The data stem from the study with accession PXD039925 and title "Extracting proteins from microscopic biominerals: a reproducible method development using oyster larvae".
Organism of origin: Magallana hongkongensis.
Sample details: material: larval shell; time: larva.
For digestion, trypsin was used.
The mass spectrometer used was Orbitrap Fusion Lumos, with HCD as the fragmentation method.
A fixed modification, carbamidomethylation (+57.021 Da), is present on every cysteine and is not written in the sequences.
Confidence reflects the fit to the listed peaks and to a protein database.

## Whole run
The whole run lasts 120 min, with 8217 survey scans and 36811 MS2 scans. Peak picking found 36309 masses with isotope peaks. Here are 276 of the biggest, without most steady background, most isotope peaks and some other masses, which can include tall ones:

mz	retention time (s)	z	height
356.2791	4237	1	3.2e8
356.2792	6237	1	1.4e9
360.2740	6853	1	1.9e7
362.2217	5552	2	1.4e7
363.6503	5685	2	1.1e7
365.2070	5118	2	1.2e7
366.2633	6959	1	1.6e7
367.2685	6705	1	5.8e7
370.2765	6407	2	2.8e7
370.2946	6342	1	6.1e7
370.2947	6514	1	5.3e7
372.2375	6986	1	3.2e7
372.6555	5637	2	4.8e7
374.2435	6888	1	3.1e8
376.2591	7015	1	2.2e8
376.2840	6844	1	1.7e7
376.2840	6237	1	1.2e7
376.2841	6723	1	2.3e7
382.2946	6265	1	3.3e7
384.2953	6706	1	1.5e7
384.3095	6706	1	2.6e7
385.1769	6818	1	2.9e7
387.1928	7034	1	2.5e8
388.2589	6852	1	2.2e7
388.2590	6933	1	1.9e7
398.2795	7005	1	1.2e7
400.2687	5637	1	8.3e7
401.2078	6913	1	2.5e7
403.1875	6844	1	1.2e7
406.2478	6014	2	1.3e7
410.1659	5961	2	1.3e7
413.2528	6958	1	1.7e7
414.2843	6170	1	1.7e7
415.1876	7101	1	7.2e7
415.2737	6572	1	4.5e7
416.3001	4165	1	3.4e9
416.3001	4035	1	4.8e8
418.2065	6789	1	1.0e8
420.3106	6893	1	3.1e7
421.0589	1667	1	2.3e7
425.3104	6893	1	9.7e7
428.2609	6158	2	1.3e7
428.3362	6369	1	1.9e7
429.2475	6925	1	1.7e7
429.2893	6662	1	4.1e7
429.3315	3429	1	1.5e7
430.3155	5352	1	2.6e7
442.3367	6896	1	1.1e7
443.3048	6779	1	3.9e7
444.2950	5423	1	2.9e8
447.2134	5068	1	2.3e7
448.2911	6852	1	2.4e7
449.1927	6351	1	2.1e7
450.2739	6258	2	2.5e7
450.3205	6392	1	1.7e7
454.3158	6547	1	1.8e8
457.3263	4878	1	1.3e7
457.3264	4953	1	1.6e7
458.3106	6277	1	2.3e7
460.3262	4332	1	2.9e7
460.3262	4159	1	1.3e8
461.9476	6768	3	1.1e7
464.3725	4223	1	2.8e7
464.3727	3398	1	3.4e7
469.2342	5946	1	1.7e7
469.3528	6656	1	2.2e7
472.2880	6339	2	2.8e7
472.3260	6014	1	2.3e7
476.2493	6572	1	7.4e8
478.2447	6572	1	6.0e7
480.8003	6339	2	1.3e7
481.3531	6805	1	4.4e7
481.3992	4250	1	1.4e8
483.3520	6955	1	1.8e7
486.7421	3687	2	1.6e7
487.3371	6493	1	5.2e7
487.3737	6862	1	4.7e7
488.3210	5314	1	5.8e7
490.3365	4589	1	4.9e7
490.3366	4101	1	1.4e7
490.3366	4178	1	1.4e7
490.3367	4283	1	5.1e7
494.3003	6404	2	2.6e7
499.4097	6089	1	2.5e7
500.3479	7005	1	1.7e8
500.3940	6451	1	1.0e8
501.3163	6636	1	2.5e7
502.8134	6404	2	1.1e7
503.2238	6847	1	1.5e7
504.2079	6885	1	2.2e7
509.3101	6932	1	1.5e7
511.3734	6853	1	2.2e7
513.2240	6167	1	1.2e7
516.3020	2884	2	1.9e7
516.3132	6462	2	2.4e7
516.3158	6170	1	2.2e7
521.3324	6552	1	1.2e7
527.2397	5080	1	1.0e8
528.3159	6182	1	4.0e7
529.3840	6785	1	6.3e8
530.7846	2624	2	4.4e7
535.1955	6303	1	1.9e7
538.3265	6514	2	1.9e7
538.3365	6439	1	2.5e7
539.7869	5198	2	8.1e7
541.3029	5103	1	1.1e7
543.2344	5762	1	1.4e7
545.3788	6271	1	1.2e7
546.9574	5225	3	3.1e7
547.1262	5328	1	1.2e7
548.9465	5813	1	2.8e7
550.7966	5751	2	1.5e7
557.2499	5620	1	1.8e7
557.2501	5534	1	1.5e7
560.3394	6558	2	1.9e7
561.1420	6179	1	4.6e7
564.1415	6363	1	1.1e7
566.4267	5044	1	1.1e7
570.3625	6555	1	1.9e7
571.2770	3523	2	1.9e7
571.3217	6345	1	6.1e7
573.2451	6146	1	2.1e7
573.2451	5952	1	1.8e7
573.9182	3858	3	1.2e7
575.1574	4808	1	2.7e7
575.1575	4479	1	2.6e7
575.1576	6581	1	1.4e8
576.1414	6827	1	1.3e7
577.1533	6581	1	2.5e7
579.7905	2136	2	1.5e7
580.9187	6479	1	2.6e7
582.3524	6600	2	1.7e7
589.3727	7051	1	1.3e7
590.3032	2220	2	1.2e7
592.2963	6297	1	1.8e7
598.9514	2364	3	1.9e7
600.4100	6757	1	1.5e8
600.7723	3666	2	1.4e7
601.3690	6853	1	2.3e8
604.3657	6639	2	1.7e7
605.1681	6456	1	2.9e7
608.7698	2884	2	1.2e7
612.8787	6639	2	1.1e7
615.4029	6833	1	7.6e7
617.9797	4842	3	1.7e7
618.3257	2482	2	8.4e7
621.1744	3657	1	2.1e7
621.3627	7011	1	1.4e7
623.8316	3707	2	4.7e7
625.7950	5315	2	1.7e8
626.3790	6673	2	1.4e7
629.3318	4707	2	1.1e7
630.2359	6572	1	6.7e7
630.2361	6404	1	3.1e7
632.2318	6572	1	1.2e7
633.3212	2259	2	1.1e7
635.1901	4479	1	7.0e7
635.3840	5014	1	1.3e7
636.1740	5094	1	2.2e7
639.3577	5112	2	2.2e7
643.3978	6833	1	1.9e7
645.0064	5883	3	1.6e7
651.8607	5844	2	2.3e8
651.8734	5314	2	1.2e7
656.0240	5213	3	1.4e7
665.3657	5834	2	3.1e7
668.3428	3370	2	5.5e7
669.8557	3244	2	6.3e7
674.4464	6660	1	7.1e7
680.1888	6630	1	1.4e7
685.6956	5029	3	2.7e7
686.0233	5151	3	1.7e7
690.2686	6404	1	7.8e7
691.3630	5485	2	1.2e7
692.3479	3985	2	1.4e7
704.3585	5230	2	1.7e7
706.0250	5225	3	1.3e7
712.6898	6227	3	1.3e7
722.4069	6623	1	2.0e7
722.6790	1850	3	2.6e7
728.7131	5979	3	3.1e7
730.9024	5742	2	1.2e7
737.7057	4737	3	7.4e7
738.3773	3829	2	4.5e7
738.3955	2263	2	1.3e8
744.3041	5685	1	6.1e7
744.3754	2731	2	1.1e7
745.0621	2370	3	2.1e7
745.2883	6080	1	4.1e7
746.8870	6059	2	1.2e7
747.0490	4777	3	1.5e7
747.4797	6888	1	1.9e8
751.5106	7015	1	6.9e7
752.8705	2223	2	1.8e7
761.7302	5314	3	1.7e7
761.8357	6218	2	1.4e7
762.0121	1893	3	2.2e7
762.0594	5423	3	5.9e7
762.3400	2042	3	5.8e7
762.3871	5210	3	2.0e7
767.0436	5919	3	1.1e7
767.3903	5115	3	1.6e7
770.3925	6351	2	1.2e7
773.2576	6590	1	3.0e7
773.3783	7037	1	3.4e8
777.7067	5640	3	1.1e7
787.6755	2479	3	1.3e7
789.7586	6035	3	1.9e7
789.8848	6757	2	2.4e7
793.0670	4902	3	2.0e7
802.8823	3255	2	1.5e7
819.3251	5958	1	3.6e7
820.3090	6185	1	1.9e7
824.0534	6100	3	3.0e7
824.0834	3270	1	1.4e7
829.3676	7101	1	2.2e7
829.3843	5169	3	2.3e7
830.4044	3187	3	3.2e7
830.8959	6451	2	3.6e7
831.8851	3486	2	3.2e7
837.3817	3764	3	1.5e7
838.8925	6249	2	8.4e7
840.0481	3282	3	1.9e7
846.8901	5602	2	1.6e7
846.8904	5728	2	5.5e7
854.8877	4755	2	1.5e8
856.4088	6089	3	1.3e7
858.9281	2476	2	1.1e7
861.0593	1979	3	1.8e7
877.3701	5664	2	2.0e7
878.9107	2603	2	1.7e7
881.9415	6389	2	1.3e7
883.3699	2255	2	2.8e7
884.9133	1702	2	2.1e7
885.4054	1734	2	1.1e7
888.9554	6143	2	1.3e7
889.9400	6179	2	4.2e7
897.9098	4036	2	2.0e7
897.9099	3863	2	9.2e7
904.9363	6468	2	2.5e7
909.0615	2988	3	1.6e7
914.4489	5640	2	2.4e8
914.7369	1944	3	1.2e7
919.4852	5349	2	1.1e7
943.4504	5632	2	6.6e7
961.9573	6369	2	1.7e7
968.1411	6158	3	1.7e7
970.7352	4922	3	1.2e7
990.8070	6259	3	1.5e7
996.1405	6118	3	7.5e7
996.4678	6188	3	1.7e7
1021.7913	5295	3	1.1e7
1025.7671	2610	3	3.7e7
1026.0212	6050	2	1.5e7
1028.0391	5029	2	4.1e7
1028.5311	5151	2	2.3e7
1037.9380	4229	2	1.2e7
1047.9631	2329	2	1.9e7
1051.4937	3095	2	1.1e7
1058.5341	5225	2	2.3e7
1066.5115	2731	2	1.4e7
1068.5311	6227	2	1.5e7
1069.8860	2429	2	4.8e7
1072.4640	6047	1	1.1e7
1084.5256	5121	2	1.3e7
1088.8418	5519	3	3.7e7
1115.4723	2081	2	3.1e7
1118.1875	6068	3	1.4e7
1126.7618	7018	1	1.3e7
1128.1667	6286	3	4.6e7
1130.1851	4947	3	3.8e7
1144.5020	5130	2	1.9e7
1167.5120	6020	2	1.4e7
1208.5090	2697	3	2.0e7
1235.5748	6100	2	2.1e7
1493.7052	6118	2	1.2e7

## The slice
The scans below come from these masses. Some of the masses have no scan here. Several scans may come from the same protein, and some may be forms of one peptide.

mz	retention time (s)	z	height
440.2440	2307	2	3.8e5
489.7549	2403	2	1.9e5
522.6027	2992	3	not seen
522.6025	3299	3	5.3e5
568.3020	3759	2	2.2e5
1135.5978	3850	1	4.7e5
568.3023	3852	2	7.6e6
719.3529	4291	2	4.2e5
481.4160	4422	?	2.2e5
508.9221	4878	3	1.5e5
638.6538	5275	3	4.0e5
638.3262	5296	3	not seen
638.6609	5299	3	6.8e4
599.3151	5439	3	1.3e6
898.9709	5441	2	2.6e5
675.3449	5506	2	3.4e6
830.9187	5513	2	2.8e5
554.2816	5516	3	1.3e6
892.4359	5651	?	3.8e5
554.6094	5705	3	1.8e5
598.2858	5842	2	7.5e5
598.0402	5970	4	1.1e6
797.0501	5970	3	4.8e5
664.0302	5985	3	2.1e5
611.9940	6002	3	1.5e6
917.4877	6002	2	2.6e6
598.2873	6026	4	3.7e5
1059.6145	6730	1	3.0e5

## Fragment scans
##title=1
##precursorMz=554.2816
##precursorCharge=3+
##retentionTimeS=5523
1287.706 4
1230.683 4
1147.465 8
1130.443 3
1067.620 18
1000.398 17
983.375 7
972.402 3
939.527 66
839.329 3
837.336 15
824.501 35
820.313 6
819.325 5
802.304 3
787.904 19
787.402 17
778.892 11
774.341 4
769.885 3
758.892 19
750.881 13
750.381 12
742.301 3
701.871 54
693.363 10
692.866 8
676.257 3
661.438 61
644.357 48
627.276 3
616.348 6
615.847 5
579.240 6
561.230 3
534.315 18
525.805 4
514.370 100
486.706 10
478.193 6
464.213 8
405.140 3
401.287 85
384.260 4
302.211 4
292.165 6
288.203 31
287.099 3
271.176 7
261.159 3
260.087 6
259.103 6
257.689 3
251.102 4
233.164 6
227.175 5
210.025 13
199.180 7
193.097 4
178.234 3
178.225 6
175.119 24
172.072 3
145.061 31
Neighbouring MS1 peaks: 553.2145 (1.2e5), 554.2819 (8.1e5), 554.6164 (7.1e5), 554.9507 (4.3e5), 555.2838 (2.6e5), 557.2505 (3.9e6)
Matched peaks:
y4 514.370
y3 401.287
y7 939.527
y5 661.438
y11^2 701.871
y10^2 644.357
y6 824.501
y2 288.203
b2 145.061
y1 175.119
y12^2 758.892
y13^2 iso1 787.904
y8^2 534.315
y8 1067.620
y13^2 787.402
b9 1000.398
b8 837.336
y12-NH3^2 iso1 750.881
y12-NH3^2 750.381
y13-NH3^2 778.892
y11-NH3^2 693.363
y11-H2O^2 692.866
b10 1147.465
int N(+0.98)GYK 464.213
y2-NH3 271.176
b9-NH3 983.375
int LL-CO 199.180
b8-NH3 820.313
int YK 292.165
int FL-CO 233.164
b3 259.103
y9^2 iso1 616.348
int LL 227.175
y9^2 615.847
b8-H2O 819.325
y10 1287.706
y8-NH3^2 525.805
y3-NH3 384.260
y9 1230.683
y4^2 257.689
b10-NH3 1130.443
int GN 172.072
a9 972.402
int FL 261.159
int GNN(+0.98) 287.099
Call: SGNN(+0.98)GYKDYFLLLR (almost certain)

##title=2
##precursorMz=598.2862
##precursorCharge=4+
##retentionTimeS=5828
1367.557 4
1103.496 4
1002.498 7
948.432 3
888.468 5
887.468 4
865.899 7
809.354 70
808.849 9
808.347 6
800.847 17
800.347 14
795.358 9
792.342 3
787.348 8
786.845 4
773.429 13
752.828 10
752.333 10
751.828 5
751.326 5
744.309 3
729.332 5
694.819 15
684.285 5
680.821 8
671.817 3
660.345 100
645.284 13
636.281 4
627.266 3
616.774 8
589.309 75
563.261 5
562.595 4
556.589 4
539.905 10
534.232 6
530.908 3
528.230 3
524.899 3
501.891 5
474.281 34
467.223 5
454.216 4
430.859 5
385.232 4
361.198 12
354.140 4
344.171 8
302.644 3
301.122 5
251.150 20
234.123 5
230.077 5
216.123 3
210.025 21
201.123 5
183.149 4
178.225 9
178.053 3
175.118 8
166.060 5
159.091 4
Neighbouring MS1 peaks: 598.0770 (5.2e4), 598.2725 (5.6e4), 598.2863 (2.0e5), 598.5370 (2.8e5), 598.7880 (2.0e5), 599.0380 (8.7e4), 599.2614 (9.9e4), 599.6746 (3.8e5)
Matched peaks:
y5 660.345
y4 589.309
b15^2 809.354
y3 474.281
b2 251.150
b15-NH3^2 800.847
b13^2 694.819
b15-H2O^2 800.347
b12^2 645.284
y6 773.429
y2 361.198
b14^2 iso1 752.828
b14^2 752.333
b15^3 539.905
y2-NH3 344.171
y1 175.118
b11^2 616.774
y8 1002.498
b16^2 865.899
b4 467.223
b14^3 501.891
int N(+0.98)N 230.077
immonium W 159.091
b10 1103.496
y7 887.468
int HTD 354.140
b12-H2O^2 636.281
b9-H2O 948.432
b5^2 302.644
Call: IHTDHGGFTHEGVN(+0.98)NIADIWR (more likely than not); else IHTDHGGFTHEGVNN(+0.98)IADIWR (less likely)

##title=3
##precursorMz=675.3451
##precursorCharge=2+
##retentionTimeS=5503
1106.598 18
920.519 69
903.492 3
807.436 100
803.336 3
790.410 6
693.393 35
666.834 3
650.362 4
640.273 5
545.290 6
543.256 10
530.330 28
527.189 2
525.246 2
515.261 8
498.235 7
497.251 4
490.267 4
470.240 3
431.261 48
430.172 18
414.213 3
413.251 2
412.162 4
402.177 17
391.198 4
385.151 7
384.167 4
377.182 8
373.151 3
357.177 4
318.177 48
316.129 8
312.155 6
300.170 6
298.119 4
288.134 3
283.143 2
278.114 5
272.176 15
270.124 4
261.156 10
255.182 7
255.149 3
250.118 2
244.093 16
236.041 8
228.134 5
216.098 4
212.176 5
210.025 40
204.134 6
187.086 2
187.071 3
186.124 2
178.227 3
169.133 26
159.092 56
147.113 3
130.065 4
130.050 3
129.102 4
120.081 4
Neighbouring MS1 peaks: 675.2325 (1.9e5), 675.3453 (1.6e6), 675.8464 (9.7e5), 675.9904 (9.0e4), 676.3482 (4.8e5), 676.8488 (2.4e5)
Matched peaks:
y8 807.436
y9 920.519
immonium W 159.092
y5 431.261
y4 318.177
y7 693.393
y6 530.330
b4 430.172
y10 1106.598
a4 402.177
b3 244.093
int WL-CO 272.176
y3 261.156
b5 543.256
a5 515.261
int NYV 377.182
int EW 316.129
y8-NH3 790.410
y10-NH3^2 545.290
int WL 300.170
y2 204.134
int LN 228.134
int NY 278.114
b6-NH3 640.273
int LNYV 490.267
y1-H2O 129.102
int LNY 391.198
int EW-H2O 298.119
b4-H2O 412.162
a3 216.098
int WLN 414.213
int GEW 373.151
int GE 187.071
int EW-CO 288.134
b7-NH3 803.336
y9-NH3 903.492
y1 147.113
p-NH3^2 666.834
b5-H2O 525.246
int NY-CO 250.118
y2-H2O 186.124
Call: GGEWLNYVLGGGK (almost certain)

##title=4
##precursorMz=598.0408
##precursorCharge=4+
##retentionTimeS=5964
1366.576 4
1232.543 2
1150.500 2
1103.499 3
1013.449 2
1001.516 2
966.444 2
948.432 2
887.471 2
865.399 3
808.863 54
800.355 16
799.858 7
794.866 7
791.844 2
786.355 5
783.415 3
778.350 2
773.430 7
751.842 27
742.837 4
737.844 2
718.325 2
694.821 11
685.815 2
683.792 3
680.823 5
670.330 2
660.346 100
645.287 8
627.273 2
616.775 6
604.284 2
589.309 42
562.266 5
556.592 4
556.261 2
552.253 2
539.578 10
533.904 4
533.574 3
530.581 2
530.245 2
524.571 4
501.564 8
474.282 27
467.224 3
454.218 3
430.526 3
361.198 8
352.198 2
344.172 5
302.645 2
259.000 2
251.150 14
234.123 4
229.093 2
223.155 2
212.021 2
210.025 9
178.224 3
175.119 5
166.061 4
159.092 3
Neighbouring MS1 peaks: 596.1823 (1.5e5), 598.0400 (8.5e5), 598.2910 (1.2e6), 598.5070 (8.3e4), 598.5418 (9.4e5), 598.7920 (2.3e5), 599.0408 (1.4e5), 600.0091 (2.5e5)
Matched peaks:
y5 660.346
b15^2 808.863
y4 589.309
y3 474.282
b14^2 751.842
b15-NH3^2 800.355
b2 251.150
b13^2 694.821
b15^3 539.578
y2 361.198
b12^2 645.287
b14^3 501.564
b15-H2O^2 799.858
y6 773.430
b11^2 616.775
y1 175.119
y2-NH3 344.172
b14-H2O^2 742.837
b4 467.224
b8 865.399
b10 1103.499
b12^3 430.526
immonium W 159.092
y7 887.471
b5^2 302.645
y8 1001.516
b7 718.325
b9-H2O 948.432
a2 223.155
b5 604.284
int NN 229.093
b13-H2O^2 685.815
b3 352.198
b9 966.444
b11 1232.543
b10^2 552.253
Call: IHTDHGGFTHEGVNNIADIWR (almost certain)

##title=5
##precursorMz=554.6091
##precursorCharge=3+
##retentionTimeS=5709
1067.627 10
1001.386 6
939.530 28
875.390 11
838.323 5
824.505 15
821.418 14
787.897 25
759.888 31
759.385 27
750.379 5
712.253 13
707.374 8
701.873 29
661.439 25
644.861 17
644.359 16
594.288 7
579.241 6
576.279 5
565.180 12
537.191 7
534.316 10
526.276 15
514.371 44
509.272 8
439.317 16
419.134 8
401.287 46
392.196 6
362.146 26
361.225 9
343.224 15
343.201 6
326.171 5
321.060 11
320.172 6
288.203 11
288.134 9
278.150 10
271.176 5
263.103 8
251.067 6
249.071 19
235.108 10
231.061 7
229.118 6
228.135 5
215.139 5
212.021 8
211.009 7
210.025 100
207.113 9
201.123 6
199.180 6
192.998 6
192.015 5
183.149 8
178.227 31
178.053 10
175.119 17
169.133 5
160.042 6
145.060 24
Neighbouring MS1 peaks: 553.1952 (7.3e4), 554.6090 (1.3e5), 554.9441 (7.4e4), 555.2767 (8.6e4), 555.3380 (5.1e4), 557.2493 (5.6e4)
Against scan 1, this peptide measures about 0.98 Da heavier. The peaks in common include that scan's y4, y5, y6, y7, y8, y8^2, y10^2 and y11^2. Moved by the same mass, divided by the ion's charge: scan 1's b8 to 838.323, b9 to 1001.386, y12^2 to 759.385, y13^2 to 787.897.
Matched peaks:
y3 401.287
y4 514.371
y12^2 iso1 759.888
y11^2 701.873
y7 939.530
y12^2 759.385
y5 661.439
y13^2 787.897
b2 145.060
y10^2 iso1 644.861
y1 175.119
y10^2 644.359
y6 824.505
y2 288.203
y8^2 534.316
y8 1067.627
int N(+0.98)N(+0.98) 231.061
b9 1001.386
y2-NH3 271.176
b8 838.323
y12-H2O^2 750.379
Call: SGN(+0.98)N(+0.98)GYKDYFLLLR (almost certain)

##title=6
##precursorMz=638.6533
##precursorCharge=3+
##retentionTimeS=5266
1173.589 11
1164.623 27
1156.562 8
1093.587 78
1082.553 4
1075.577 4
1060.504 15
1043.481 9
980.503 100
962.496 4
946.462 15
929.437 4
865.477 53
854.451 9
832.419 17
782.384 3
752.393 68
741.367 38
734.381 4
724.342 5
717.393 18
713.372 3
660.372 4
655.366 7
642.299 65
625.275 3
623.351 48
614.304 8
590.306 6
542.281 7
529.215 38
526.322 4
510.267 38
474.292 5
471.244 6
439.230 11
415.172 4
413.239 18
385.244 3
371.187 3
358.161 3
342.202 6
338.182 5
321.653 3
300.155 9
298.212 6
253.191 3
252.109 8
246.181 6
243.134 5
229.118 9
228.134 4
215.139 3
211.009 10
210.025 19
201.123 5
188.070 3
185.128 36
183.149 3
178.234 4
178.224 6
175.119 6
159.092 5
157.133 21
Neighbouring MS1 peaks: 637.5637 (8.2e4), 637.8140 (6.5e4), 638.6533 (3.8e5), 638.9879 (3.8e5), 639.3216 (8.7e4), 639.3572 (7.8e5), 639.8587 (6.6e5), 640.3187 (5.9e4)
Matched peaks:
b5 642.299
b4 529.215
b6 741.367
y6 717.393
y7 832.419
y8 946.462
y9 1060.504
y10 1173.589
y9-NH3 1043.481
b7 854.451
y10-NH3 1156.562
b2 252.109
a5 614.304
y2 246.181
immonium W 159.092
b6-NH3 724.342
y4 474.292
y5 660.372
b3 415.172
y8-NH3 929.437
b5-NH3 625.275
b6^2 371.187
b5^2 321.653
a6 713.372
Call: HNYNIVLNNN(+0.98)GWDIVK (almost certain)

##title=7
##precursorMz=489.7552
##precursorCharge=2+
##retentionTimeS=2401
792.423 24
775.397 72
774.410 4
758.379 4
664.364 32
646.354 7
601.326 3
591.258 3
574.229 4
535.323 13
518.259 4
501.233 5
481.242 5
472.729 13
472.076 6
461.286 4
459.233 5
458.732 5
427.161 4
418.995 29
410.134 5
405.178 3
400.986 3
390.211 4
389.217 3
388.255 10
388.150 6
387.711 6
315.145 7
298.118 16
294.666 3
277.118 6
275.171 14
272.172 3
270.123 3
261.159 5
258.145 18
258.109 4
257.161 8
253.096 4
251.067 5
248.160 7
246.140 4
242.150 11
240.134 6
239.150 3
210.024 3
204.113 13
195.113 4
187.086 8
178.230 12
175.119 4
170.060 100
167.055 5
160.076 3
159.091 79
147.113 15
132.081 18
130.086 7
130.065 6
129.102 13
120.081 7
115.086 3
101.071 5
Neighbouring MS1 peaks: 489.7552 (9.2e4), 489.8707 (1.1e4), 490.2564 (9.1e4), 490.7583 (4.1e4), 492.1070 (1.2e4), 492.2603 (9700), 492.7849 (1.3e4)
Matched peaks:
immonium W 159.091
y6-NH3 775.397
y5 664.364
y6 792.423
y2-NH3 258.145
b2-NH3 298.118
y1 147.113
y2 275.171
y1-H2O 129.102
y4 535.323
int LQ 242.150
y3 388.255
y2-H2O 257.161
b2 315.145
immonium F 120.081
y1-NH3 130.086
y5-H2O 646.354
y6-H2O^2 387.711
int EF 277.118
p-NH3^2 481.242
immonium Q 101.071
int FL 261.159
b4-NH3 574.229
y6-H2O 774.410
b3-NH3 427.161
int QE 258.109
int QEFL 518.259
int QEF 405.178
b4 591.258
int FLQ 389.217
Call: WQEFLQK (almost certain)

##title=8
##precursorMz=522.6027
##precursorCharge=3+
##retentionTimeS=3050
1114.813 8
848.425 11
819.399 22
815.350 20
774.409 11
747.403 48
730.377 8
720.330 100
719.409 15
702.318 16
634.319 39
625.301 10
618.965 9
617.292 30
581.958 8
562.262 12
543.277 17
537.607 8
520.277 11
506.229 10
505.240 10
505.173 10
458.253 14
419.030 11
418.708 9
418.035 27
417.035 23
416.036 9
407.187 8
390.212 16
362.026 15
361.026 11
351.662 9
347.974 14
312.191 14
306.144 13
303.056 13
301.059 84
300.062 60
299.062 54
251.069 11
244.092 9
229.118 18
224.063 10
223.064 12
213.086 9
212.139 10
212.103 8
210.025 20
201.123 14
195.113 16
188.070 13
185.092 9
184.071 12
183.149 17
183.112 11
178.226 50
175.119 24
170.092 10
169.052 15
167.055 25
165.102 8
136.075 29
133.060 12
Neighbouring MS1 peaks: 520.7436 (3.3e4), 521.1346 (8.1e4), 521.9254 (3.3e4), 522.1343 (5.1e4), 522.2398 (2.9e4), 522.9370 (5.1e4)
Matched peaks:
y7 720.330
b6 747.403
b5 634.319
b5-NH3 617.292
immonium Y 136.075
y8 819.399
y3 390.212
y7-H2O 702.318
a6 719.409
y5 562.262
b4 520.277
y4 505.240
y7-H2O^2 351.662
b6-NH3 730.377
Call: KYDINLVGTGN(+0.98)GWK (almost certain)

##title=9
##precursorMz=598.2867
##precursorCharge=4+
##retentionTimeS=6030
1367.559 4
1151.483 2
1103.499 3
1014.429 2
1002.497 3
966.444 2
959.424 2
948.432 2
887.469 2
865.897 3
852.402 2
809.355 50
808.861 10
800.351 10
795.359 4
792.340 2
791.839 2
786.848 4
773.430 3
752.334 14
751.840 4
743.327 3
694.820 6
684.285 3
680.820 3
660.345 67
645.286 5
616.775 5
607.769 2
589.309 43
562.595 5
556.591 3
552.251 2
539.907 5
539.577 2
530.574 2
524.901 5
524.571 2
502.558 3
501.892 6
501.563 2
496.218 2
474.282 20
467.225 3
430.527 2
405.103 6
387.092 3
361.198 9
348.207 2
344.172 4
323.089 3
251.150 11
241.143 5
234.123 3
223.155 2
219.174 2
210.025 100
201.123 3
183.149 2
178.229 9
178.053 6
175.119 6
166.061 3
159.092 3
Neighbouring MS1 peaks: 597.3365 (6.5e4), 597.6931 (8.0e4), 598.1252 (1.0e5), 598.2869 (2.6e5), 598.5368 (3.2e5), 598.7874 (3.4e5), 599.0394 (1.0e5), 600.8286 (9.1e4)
Relative to scan 4, the neutral mass is about 0.98 Da heavier. The peaks in common include that scan's b13^2, y1, y2, y3, y4, y5, y6 and y7. Shifted by that mass, divided by the ion's charge: that scan's b14^2 to 752.334, b14^3 to 501.892, b15^2 to 809.355, b15^3 to 539.907, y8 to 1002.497.
Matched peaks:
y5 660.345
b15^2 809.355
y4 589.309
y3 474.282
b14^2 752.334
b2 251.150
b15-H2O^2 800.351
y2 361.198
y1 175.119
b13^2 694.820
b14^3 501.892
b12^2 645.286
b15^3 539.907
b11^2 616.775
y2-NH3 344.172
y6 773.430
b14-H2O^2 743.327
b4 467.225
b16^2 865.897
immonium W 159.092
b10 1103.499
y8 1002.497
y7 887.469
b12^3 430.527
b11-H2O^2 607.769
b9 966.444
a2 223.155
b10^2 552.251
b9-H2O 948.432
Call: IHTDHGGFTHEGVN(+0.98)NIADIWR (highly likely)

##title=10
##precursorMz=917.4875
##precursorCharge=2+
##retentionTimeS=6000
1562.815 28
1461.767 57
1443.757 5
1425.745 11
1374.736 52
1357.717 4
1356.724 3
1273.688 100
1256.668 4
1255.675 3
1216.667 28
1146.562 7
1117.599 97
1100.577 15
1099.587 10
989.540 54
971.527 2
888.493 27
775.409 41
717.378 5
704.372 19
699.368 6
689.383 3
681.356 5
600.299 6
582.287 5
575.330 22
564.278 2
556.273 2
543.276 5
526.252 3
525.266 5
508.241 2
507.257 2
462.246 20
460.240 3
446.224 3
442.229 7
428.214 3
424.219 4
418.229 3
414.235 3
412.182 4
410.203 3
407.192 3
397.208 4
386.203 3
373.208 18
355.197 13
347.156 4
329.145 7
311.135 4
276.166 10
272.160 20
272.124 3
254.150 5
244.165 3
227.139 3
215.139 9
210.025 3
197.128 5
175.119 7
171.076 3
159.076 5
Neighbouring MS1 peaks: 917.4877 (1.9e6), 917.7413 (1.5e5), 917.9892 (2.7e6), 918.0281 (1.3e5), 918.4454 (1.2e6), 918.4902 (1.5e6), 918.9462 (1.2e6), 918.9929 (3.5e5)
Matched peaks:
y11 1273.688
y9 1117.599
y13 1461.767
y8 989.540
y12 1374.736
y6 775.409
y14 1562.815
y10 1216.667
y7 888.493
y4 575.330
b3 272.160
y3 462.246
y5 704.372
b4 373.208
y9-NH3 1100.577
b4-H2O 355.197
y2 276.166
y9-H2O 1099.587
int IT 215.139
b5-H2O 442.229
y1 175.119
b8-H2O 699.368
b7-H2O 600.299
b3-H2O 254.150
b8 717.378
y13-H2O 1443.757
b2 159.076
b6-H2O 543.276
int IT-H2O 197.128
y11-NH3 1256.668
int TSTG 347.156
y12-NH3 1357.717
b5 460.240
y11-H2O 1255.675
y12-H2O 1356.724
a8 689.383
int QTLA 414.235
int TGVQ 386.203
a3 244.165
y8-H2O 971.527
Call: TGITSTGVQTLAELWTR (almost certain)

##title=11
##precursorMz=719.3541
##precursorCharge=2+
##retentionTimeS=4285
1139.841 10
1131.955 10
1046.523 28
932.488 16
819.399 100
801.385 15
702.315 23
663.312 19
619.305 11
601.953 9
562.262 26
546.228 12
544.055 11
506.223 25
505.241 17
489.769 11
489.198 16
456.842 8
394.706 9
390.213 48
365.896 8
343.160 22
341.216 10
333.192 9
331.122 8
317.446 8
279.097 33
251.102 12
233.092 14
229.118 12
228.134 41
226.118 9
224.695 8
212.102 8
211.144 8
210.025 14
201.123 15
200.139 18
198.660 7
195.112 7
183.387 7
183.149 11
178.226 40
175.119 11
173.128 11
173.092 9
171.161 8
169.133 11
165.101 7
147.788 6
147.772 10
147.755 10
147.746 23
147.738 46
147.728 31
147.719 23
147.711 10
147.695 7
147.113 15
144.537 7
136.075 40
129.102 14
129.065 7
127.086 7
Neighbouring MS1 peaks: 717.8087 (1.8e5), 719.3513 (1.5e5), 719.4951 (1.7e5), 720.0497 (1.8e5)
Relative to scan 8, the neutral mass is about 128.09 Da lighter. Recurring here: scan 8's y3, y4, y5 and y8. Shifted by that mass: that scan's b5 to 506.223 (b4 here), b6 to 619.305 (b5 here).
Matched peaks:
y8 819.399
y3 390.213
int IN 228.134
immonium Y 136.075
b2 279.097
y10 1046.523
y5 562.262
b4 506.223
y7-H2O 702.315
int DIN 343.160
y6 663.312
int IN-CO 200.139
y4 505.241
y9 932.488
b4-NH3 489.198
int DI-CO 201.123
y8-H2O 801.385
y1 147.113
y1-H2O 129.102
int DI 229.118
a2 251.102
b5 619.305
int INL 341.216
y2 333.192
Call: YDINLVGTGN(+0.98)GWK (almost certain)

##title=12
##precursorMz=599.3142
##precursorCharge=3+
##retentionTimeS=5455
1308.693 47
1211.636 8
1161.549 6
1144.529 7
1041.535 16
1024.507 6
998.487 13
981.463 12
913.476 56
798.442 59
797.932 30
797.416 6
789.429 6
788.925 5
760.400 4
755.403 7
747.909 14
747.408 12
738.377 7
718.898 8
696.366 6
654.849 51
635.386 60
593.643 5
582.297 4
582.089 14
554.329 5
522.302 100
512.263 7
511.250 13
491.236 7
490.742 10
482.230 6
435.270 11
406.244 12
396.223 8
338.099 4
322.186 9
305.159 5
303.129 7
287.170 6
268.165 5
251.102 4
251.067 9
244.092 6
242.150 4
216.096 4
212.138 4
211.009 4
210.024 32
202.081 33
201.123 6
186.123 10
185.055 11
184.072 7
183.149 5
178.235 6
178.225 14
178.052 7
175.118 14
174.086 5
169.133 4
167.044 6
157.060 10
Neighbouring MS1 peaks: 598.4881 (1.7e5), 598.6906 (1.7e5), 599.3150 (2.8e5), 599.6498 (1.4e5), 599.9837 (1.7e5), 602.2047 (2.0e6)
Matched peaks:
y4 522.302
y5 635.386
y6 798.442
y7 913.476
y11^2 654.849
y11 1308.693
b2 202.081
y14^2 797.932
y8 1041.535
y1 175.118
y13^2 iso1 747.909
int PGLQD 511.250
b10 998.487
b10-NH3 981.463
y13^2 747.408
y3 435.270
b2-NH3 185.055
int GK 186.123
b10-H2O^2 490.742
y2 322.186
int PGLQ 396.223
y10 1211.636
y12^2 718.898
b8-NH3 738.377
b3 303.129
b10-NH3^2 491.236
y8-H2O^2 512.263
b11-NH3 1144.529
b2-H2O 184.072
b8 755.403
int IS 201.123
b11 1161.549
y8-NH3 1024.507
int QD 244.092
y14-H2O^2 iso1 789.429
int TGK 287.170
int PGL 268.165
p-NH3^3 593.643
a2 174.086
y2-NH3 305.159
y14-H2O^2 788.925
int NT 216.096
int LQ 242.150
Call: SNTGKPGLQDYISLFR (almost certain)

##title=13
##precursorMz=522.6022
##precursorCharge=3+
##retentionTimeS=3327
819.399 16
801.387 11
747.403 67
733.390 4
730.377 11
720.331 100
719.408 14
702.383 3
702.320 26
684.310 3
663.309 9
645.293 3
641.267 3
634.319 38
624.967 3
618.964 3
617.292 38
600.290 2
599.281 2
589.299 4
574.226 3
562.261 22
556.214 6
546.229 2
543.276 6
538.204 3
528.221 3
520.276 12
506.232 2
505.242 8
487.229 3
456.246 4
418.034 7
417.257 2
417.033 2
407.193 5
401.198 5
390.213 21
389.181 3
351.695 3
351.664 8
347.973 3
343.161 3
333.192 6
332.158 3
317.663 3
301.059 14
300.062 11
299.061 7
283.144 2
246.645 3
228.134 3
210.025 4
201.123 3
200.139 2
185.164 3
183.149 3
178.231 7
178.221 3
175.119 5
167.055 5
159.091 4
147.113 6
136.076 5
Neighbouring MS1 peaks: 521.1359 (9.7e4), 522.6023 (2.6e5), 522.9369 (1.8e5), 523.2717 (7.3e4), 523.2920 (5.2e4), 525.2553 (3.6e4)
The same precursor as scan 8, but 5 min later. The peaks in common include that scan's b4, b5, b6, y3, y4, y5, y7 and y8.
Matched peaks:
y7 720.331
b6 747.403
b5 634.319
b5-NH3 617.292
y7-H2O 702.320
y5 562.261
y3 390.213
y8 819.399
a6 719.408
b4 520.276
y8-H2O 801.387
b6-NH3 730.377
y6 663.309
y7-H2O^2 351.664
y4 505.242
y2 333.192
y1 147.113
b3 407.193
immonium Y 136.076
y8-H2O^2 401.198
int DINL 456.246
immonium W 159.091
int DIN 343.161
y4-H2O 487.229
int IN 228.134
b3-H2O 389.181
y6^2 332.158
y6-H2O 645.293
b5^2 317.663
int IN-CO 200.139
Call: KYDINLVGTGN(+0.98)GWK (almost certain)

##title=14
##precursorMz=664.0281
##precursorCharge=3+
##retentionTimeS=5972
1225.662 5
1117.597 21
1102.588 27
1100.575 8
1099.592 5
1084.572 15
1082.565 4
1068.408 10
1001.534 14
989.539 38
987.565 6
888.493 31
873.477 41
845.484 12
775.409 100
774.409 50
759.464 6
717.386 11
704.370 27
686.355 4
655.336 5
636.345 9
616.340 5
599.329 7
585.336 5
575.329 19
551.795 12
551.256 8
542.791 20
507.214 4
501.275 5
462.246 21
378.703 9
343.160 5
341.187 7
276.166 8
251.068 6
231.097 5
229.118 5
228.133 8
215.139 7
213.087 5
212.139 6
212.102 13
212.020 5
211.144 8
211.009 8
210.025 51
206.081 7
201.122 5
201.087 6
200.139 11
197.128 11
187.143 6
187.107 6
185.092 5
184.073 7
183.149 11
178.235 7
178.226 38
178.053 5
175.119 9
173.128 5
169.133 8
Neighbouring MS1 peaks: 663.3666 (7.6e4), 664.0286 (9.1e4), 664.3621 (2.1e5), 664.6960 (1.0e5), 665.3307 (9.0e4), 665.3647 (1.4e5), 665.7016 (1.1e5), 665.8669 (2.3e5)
Against scan 10, this peptide measures about 156.10 Da heavier. Recurring here: that scan's y2, y3, y4, y5, y6, y7, y8 and y9. Moved by the same mass: scan 10's b5 to 616.340 (b6 here), b8 to 873.477 (b9 here).
Matched peaks:
y6 775.409
b8 774.409
b9 873.477
y8 989.539
y7 888.493
b11 1102.588
y5 704.370
y3 462.246
y9 1117.597
b11-H2O^2 542.791
y4 575.329
b11-H2O 1084.572
b10 1001.534
a9 845.484
b11^2 551.795
int VQ-CO 200.139
int IT-H2O 197.128
b7 717.386
b8-H2O^2 378.703
y1 175.119
int VQ 228.133
y2 276.166
y9-NH3 1100.575
b12-H2O^2 599.329
int IT 215.139
int AE 201.087
int IT-CO 187.143
b10^2 501.275
y9-H2O 1099.592
b6 616.340
y5-H2O 686.355
Call: RTGITSTGVQTLAELWTR (almost certain)

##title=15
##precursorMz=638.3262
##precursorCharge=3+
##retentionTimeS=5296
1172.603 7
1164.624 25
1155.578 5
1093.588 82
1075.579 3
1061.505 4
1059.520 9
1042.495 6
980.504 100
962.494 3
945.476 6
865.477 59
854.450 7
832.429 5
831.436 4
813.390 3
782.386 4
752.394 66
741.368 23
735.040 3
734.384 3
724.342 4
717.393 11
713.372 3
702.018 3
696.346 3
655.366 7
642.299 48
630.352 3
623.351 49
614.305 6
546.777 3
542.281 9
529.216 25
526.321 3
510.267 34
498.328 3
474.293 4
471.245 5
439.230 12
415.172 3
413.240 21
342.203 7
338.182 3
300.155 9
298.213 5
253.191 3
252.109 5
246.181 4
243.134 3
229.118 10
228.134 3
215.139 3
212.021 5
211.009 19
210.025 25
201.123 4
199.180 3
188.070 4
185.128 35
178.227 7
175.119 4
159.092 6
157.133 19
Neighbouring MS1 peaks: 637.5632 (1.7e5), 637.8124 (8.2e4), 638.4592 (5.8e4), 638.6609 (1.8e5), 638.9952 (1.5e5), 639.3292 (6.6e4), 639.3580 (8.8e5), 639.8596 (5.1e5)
Against scan 6, this peptide measures about 0.98 Da lighter. Recurring here: scan 6's b3, b4, b5, b6, b7, y2, y4 and y6. Moved by the same mass: that scan's y7 to 831.436, y8 to 945.476, y9 to 1059.520, y10 to 1172.603.
Matched peaks:
b5 642.299
b4 529.216
b6 741.368
y6 717.393
y9 1059.520
b7 854.450
y10 1172.603
a5 614.305
y9-NH3 1042.495
y8 945.476
immonium W 159.092
y10-NH3 1155.578
b2 252.109
y7 831.436
y4 474.293
y2 246.181
b6-NH3 724.342
a6 713.372
b3 415.172
Call: HNYNIVLNNNGWDIVK (almost certain)

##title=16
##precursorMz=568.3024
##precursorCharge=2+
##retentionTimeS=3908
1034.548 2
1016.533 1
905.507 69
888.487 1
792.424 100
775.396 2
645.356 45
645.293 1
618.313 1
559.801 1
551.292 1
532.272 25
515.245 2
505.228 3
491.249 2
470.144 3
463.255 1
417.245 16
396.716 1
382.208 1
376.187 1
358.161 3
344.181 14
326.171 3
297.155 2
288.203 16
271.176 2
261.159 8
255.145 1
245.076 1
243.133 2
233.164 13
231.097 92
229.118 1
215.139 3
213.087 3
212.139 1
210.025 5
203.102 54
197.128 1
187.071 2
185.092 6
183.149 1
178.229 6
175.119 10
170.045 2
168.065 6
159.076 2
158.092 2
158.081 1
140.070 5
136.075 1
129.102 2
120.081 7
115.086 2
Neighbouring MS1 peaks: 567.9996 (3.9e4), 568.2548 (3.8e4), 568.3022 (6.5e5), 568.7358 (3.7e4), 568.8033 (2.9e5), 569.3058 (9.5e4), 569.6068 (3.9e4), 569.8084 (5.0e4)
Matched peaks:
y6 792.424
b2 231.097
y7 905.507
a2 203.102
y5 645.356
y4 532.272
y3 417.245
y2 288.203
b3 344.181
int IF-CO 233.164
y1 175.119
int IF 261.159
immonium F 120.081
b3-H2O 326.171
int EI-CO 215.139
b2-H2O 213.087
int IDE 358.161
int FIDE 505.228
y8 1034.548
y4-NH3 515.245
b4 491.249
y2-NH3 271.176
int EI 243.133
y1-NH3 158.092
y6-NH3 775.396
y8-H2O 1016.533
int FID 376.187
int DE 245.076
y6^2 396.716
int ID 229.118
a4 463.255
y7-NH3 888.487
Call: TEIFIDELR (almost certain)

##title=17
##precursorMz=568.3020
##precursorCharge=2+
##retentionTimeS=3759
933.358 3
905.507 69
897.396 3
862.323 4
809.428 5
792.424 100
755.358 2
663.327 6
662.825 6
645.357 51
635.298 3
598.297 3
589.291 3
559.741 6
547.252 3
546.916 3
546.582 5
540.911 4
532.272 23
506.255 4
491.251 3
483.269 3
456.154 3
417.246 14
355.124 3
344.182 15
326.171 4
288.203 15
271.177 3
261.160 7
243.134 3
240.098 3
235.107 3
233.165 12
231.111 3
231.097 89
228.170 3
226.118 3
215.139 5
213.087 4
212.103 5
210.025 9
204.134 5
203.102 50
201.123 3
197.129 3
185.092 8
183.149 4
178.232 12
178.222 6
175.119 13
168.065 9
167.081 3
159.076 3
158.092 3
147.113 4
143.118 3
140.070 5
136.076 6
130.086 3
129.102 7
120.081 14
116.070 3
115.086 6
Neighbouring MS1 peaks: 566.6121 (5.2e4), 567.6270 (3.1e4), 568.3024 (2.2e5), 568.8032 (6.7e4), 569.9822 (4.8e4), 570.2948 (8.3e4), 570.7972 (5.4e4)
Same precursor as scan 16, but 2 min earlier. The peaks in common include scan 16's b4, y1, y2, y3, y4, y5, y6 and y7.
Matched peaks:
y6 792.424
b2 231.097
y7 905.507
y5 645.357
a2 203.102
y4 532.272
y2 288.203
b3 344.182
y3 417.246
immonium F 120.081
y1 175.119
int IF-CO 233.165
int IF 261.160
int EI-CO 215.139
b2-H2O 213.087
b3-H2O 326.171
y1-NH3 158.092
y2-NH3 271.177
b4 491.251
int EI 243.134
Call: TEIFIDELR (almost certain)

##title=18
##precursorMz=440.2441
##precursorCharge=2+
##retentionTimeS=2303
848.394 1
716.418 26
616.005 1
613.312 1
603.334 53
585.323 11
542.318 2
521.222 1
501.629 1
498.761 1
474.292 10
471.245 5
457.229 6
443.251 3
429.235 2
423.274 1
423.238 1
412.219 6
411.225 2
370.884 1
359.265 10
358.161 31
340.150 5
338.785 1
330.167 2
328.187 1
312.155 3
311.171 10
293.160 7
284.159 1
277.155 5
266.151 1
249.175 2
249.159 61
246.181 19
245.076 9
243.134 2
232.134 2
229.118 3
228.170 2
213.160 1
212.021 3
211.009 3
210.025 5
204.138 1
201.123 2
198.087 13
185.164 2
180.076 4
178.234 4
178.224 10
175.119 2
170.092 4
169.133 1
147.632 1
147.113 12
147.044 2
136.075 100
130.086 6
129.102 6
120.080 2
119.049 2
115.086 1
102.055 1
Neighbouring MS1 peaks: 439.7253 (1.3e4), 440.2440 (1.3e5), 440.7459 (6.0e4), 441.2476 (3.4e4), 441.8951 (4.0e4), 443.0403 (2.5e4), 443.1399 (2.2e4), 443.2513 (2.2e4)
Matched peaks:
immonium Y 136.075
a2 249.159
y5 603.334
int IED 358.161
y6 716.418
y2 246.181
y1 147.113
y5-H2O 585.323
y3 359.265
y4 474.292
int ED 245.076
y1-H2O 129.102
int EDLV 457.229
y1-NH3 130.086
int IEDL 471.245
b2 277.155
int IED-H2O 340.150
int DL 229.118
y2-H2O 228.170
int IE 243.134
int LV-CO 185.164
int DL-CO 201.123
b4 521.222
immonium E 102.055
int DLV 328.187
int LV 213.160
Call: YIEDLVK (almost certain)

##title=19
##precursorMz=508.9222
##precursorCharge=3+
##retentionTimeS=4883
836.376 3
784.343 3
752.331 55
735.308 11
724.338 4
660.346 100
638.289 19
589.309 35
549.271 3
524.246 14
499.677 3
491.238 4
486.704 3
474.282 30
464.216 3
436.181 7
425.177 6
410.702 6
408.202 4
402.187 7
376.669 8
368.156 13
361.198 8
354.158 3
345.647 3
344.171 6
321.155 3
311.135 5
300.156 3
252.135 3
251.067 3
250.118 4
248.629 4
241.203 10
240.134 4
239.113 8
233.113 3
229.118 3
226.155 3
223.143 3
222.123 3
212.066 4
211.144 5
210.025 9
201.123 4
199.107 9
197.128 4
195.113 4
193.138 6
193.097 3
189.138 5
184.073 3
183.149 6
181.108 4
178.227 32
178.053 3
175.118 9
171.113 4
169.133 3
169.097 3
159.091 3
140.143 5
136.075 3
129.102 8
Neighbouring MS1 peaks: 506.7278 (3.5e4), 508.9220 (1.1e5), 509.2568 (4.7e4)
Compared with scan 4, this peptide measures about 864.39 Da lighter. The peaks in common include scan 4's y1, y2, y3, y4 and y5. Moved by the same mass, divided by the ion's charge: scan 4's b10 to 239.113 (b2 here), b11 to 368.156 (b3 here), b15^2 to 376.669 (b7^2 here).
Matched peaks:
y5 660.346
b7 752.331
y4 589.309
y3 474.282
b6 638.289
b5 524.246
b3 368.156
b7-NH3 735.308
y1 175.118
b7^2 376.669
y2 361.198
b2 239.113
b4 425.177
y2-NH3 344.171
b6-NH3^2 311.135
a7 724.338
int DI-CO 201.123
int DI 229.118
int IAD 300.156
immonium W 159.091
Call: THEGVNNIADIWR (almost certain)

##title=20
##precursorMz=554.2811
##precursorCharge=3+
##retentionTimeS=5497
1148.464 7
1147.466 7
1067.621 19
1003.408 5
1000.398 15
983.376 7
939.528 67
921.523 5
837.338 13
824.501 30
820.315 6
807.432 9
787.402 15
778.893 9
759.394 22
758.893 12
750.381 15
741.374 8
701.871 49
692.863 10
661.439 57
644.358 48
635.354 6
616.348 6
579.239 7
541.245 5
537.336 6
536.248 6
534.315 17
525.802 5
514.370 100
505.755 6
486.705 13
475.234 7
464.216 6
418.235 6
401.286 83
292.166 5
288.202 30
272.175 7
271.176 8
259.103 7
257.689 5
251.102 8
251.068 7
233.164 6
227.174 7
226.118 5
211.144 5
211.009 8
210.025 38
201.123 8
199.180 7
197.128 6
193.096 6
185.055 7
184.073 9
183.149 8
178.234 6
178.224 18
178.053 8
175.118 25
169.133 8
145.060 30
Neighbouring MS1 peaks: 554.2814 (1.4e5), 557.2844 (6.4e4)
The same precursor as scan 1 and at about the same time. The peaks in common include scan 1's y6, y7, y8, y8^2, y10^2, y11^2, y12^2 and y13^2.
Matched peaks:
y4 514.370
y3 401.286
y7 939.528
y5 661.439
y11^2 701.871
y10^2 644.358
y6 824.501
b2 145.060
y2 288.202
y1 175.118
y12^2 iso1 759.394
y8 1067.621
y8^2 534.315
y12-NH3^2 750.381
y13^2 787.402
b9 1000.398
b8 837.338
y12^2 758.893
y11-H2O^2 692.863
y13-NH3^2 778.893
y2-NH3 271.176
b3 259.103
b10 iso1 1148.464
b9-NH3 983.376
int LL 227.174
b10 1147.466
int LL-CO 199.180
b8-NH3 820.315
y10-H2O^2 635.354
int N(+0.98)GYK 464.216
y4^2 257.689
int YK 292.166
y8-NH3^2 525.802
y7-H2O 921.523
Call: SGNN(+0.98)GYKDYFLLLR (almost certain)

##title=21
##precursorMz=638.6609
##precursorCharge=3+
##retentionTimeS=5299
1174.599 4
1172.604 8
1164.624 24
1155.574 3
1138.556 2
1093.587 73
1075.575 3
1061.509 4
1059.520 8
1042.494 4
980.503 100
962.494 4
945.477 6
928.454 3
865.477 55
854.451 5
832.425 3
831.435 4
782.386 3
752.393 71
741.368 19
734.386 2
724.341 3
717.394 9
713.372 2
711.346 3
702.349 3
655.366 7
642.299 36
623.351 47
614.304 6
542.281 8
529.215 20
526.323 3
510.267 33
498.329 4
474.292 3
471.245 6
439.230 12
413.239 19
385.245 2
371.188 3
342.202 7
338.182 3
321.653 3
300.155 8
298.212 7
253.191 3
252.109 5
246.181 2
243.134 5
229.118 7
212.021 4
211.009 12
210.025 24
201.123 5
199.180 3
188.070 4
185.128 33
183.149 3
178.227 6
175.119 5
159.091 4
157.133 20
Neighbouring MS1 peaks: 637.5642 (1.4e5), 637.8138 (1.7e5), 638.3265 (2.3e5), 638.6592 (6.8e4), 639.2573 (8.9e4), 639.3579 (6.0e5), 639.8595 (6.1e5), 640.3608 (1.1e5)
Matched peaks:
b5 642.299
b4 529.215
b6 741.368
y6 717.394
y9 1059.520
y10 1172.604
y8 945.477
a5 614.304
b2 252.109
b7 854.451
y7 831.435
y9-NH3 1042.494
immonium W 159.091
y10-NH3 1155.574
y4 474.292
b6-NH3 724.341
y8-NH3 928.454
b6^2 371.188
b5^2 321.653
a6 713.372
y2 246.181
Call: HNYNIVLNNNGWDIVK picked at isotope +1 (almost certain)

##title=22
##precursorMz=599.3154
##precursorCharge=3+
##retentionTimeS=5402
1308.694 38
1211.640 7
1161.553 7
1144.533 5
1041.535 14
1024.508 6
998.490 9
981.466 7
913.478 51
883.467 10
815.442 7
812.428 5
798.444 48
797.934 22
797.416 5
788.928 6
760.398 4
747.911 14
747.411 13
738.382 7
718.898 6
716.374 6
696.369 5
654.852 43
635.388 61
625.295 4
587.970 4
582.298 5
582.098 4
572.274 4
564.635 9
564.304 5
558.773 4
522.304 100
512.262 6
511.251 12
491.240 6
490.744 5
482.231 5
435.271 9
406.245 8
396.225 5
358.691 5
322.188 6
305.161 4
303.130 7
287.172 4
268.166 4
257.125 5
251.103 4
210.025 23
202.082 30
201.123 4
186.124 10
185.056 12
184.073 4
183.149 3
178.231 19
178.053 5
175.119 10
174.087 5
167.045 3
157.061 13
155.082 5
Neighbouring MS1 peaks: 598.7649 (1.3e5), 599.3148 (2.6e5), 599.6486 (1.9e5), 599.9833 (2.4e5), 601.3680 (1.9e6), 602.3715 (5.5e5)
Same precursor as scan 12. Shared peaks include scan 12's y7, y8, y10, y11, y11^2, y12^2, y13^2 and y14^2.
Matched peaks:
y4 522.304
y5 635.388
y7 913.478
y6 798.444
y11^2 654.852
y11 1308.694
b2 202.082
y14^2 797.934
y13^2 iso1 747.911
y8 1041.535
y13^2 747.411
b2-NH3 185.056
int PGLQD 511.251
b9 883.467
y1 175.119
int GK 186.124
b10 998.490
y3 435.271
b8-NH3 738.382
y10 1211.640
b10-NH3 981.466
b3 303.130
b11 1161.553
y8-H2O^2 512.262
y8-NH3 1024.508
y12^2 718.898
y2 322.188
y14-H2O^2 788.928
b10-NH3^2 491.240
int PGLQ 396.225
b10-H2O^2 490.744
b11-NH3 1144.533
a2 174.087
int PG 155.082
int TGK 287.172
int PGL 268.166
b7-NH3 625.295
int IS 201.123
b11-H2O^2 572.274
y2-NH3 305.161
b2-H2O 184.073
Call: SNTGKPGLQDYISLFR (almost certain)

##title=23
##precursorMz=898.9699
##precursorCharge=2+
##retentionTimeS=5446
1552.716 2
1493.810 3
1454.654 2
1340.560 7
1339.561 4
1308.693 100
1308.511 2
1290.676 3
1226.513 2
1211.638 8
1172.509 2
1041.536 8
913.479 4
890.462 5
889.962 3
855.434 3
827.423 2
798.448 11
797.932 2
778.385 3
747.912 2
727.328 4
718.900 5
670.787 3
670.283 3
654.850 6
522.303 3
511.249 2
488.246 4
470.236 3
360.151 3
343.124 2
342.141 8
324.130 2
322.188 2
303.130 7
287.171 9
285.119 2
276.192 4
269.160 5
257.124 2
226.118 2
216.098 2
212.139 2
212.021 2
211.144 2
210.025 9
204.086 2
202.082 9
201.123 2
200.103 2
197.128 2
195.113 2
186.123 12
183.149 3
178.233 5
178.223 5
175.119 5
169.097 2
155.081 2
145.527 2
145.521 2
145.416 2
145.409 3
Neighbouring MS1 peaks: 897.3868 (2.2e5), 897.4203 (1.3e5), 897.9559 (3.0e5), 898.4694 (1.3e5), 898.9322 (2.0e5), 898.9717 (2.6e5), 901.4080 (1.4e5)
Matched peaks:
y11 1308.693
int GK 186.123
y6 798.448
b2 202.082
int TGK 287.171
y8 1041.536
y10 1211.638
b4-H2O 342.141
b3 303.130
y11^2 654.850
p-NH3^2 iso1 890.462
y1 175.119
int TGK-H2O 269.160
y12^2 718.900
y7 913.479
b5 488.246
y4 522.303
p-NH3^2 889.962
b5-H2O 470.236
b4 360.151
y13 1493.810
y11-H2O 1290.676
b3-H2O 285.119
int IS 201.123
y14^2 797.932
int PG 155.081
y2 322.188
int PGLQD 511.249
int NT 216.098
b4-NH3 343.124
Call: SNTGKPGLQDYISLFR picked at isotope +1 (almost certain)

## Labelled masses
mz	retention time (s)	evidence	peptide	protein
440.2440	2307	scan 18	YIEDLVK	Uncharacterized protein (A0A8W8LAI1)
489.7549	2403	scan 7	WQEFLQK	Uncharacterized protein (A0A8W8LAI1)
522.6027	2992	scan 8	KYDINLVGTGN(+0.98)GWK	Uncharacterized protein (A0A8W8LAI1)
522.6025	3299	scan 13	KYDINLVGTGN(+0.98)GWK	Uncharacterized protein (A0A8W8LAI1)
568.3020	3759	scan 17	TEIFIDELR	Uncharacterized protein (A0A8W8LAI1)
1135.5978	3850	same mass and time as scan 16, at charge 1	TEIFIDELR	Uncharacterized protein (A0A8W8LAI1)
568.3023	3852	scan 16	TEIFIDELR	Uncharacterized protein (A0A8W8LAI1)
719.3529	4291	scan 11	YDINLVGTGN(+0.98)GWK	Uncharacterized protein (A0A8W8LAI1)
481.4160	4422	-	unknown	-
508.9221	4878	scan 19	THEGVNNIADIWR	Uncharacterized protein (A0A8W8LAI1)
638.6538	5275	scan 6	HNYNIVLNNN(+0.98)GWDIVK	Uncharacterized protein (A0A8W8LAI1)
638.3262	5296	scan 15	HNYNIVLNNNGWDIVK	Uncharacterized protein (A0A8W8LAI1)
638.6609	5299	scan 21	HNYNIVLNNNGWDIVK picked at isotope +1	Uncharacterized protein (A0A8W8LAI1)
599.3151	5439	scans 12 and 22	SNTGKPGLQDYISLFR	Uncharacterized protein (A0A8W8LAI1)
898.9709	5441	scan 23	SNTGKPGLQDYISLFR picked at isotope +1	Uncharacterized protein (A0A8W8LAI1)
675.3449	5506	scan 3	GGEWLNYVLGGGK	Uncharacterized protein (A0A8W8LAI1)
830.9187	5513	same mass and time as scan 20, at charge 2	SGNN(+0.98)GYKDYFLLLR	Uncharacterized protein (A0A8W8LAI1)
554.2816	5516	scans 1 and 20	SGNN(+0.98)GYKDYFLLLR	Uncharacterized protein (A0A8W8LAI1)
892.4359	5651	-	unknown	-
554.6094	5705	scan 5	SGN(+0.98)N(+0.98)GYKDYFLLLR	Uncharacterized protein (A0A8W8LAI1)
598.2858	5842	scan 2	IHTDHGGFTHEGVN(+0.98)NIADIWR (site uncertain)	Uncharacterized protein (A0A8W8LAI1)
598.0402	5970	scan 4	IHTDHGGFTHEGVNNIADIWR	Uncharacterized protein (A0A8W8LAI1)
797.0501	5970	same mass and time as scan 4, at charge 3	IHTDHGGFTHEGVNNIADIWR	Uncharacterized protein (A0A8W8LAI1)
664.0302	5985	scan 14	RTGITSTGVQTLAELWTR	Uncharacterized protein (A0A8W8LAI1)
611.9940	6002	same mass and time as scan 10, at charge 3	TGITSTGVQTLAELWTR	Uncharacterized protein (A0A8W8LAI1)
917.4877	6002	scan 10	TGITSTGVQTLAELWTR	Uncharacterized protein (A0A8W8LAI1)
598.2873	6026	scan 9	IHTDHGGFTHEGVN(+0.98)NIADIWR	Uncharacterized protein (A0A8W8LAI1)
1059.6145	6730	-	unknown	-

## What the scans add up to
- Scans 1, 2, 3, 4, 5, 6, 7, 8, 9, 10, 11, 12, 13, 14, 15, 16, 17, 18, 19, 20, 21, 22 and 23: 13 peptides of Uncharacterized protein (A0A8W8LAI1, Magallana gigas). These scans cover residues 1380-1386, 1390-1423, 1455-1463, 1481-1494, 1601-1614, 1629-1651, 1690-1707 and 1729-1744 of its 2493 residues.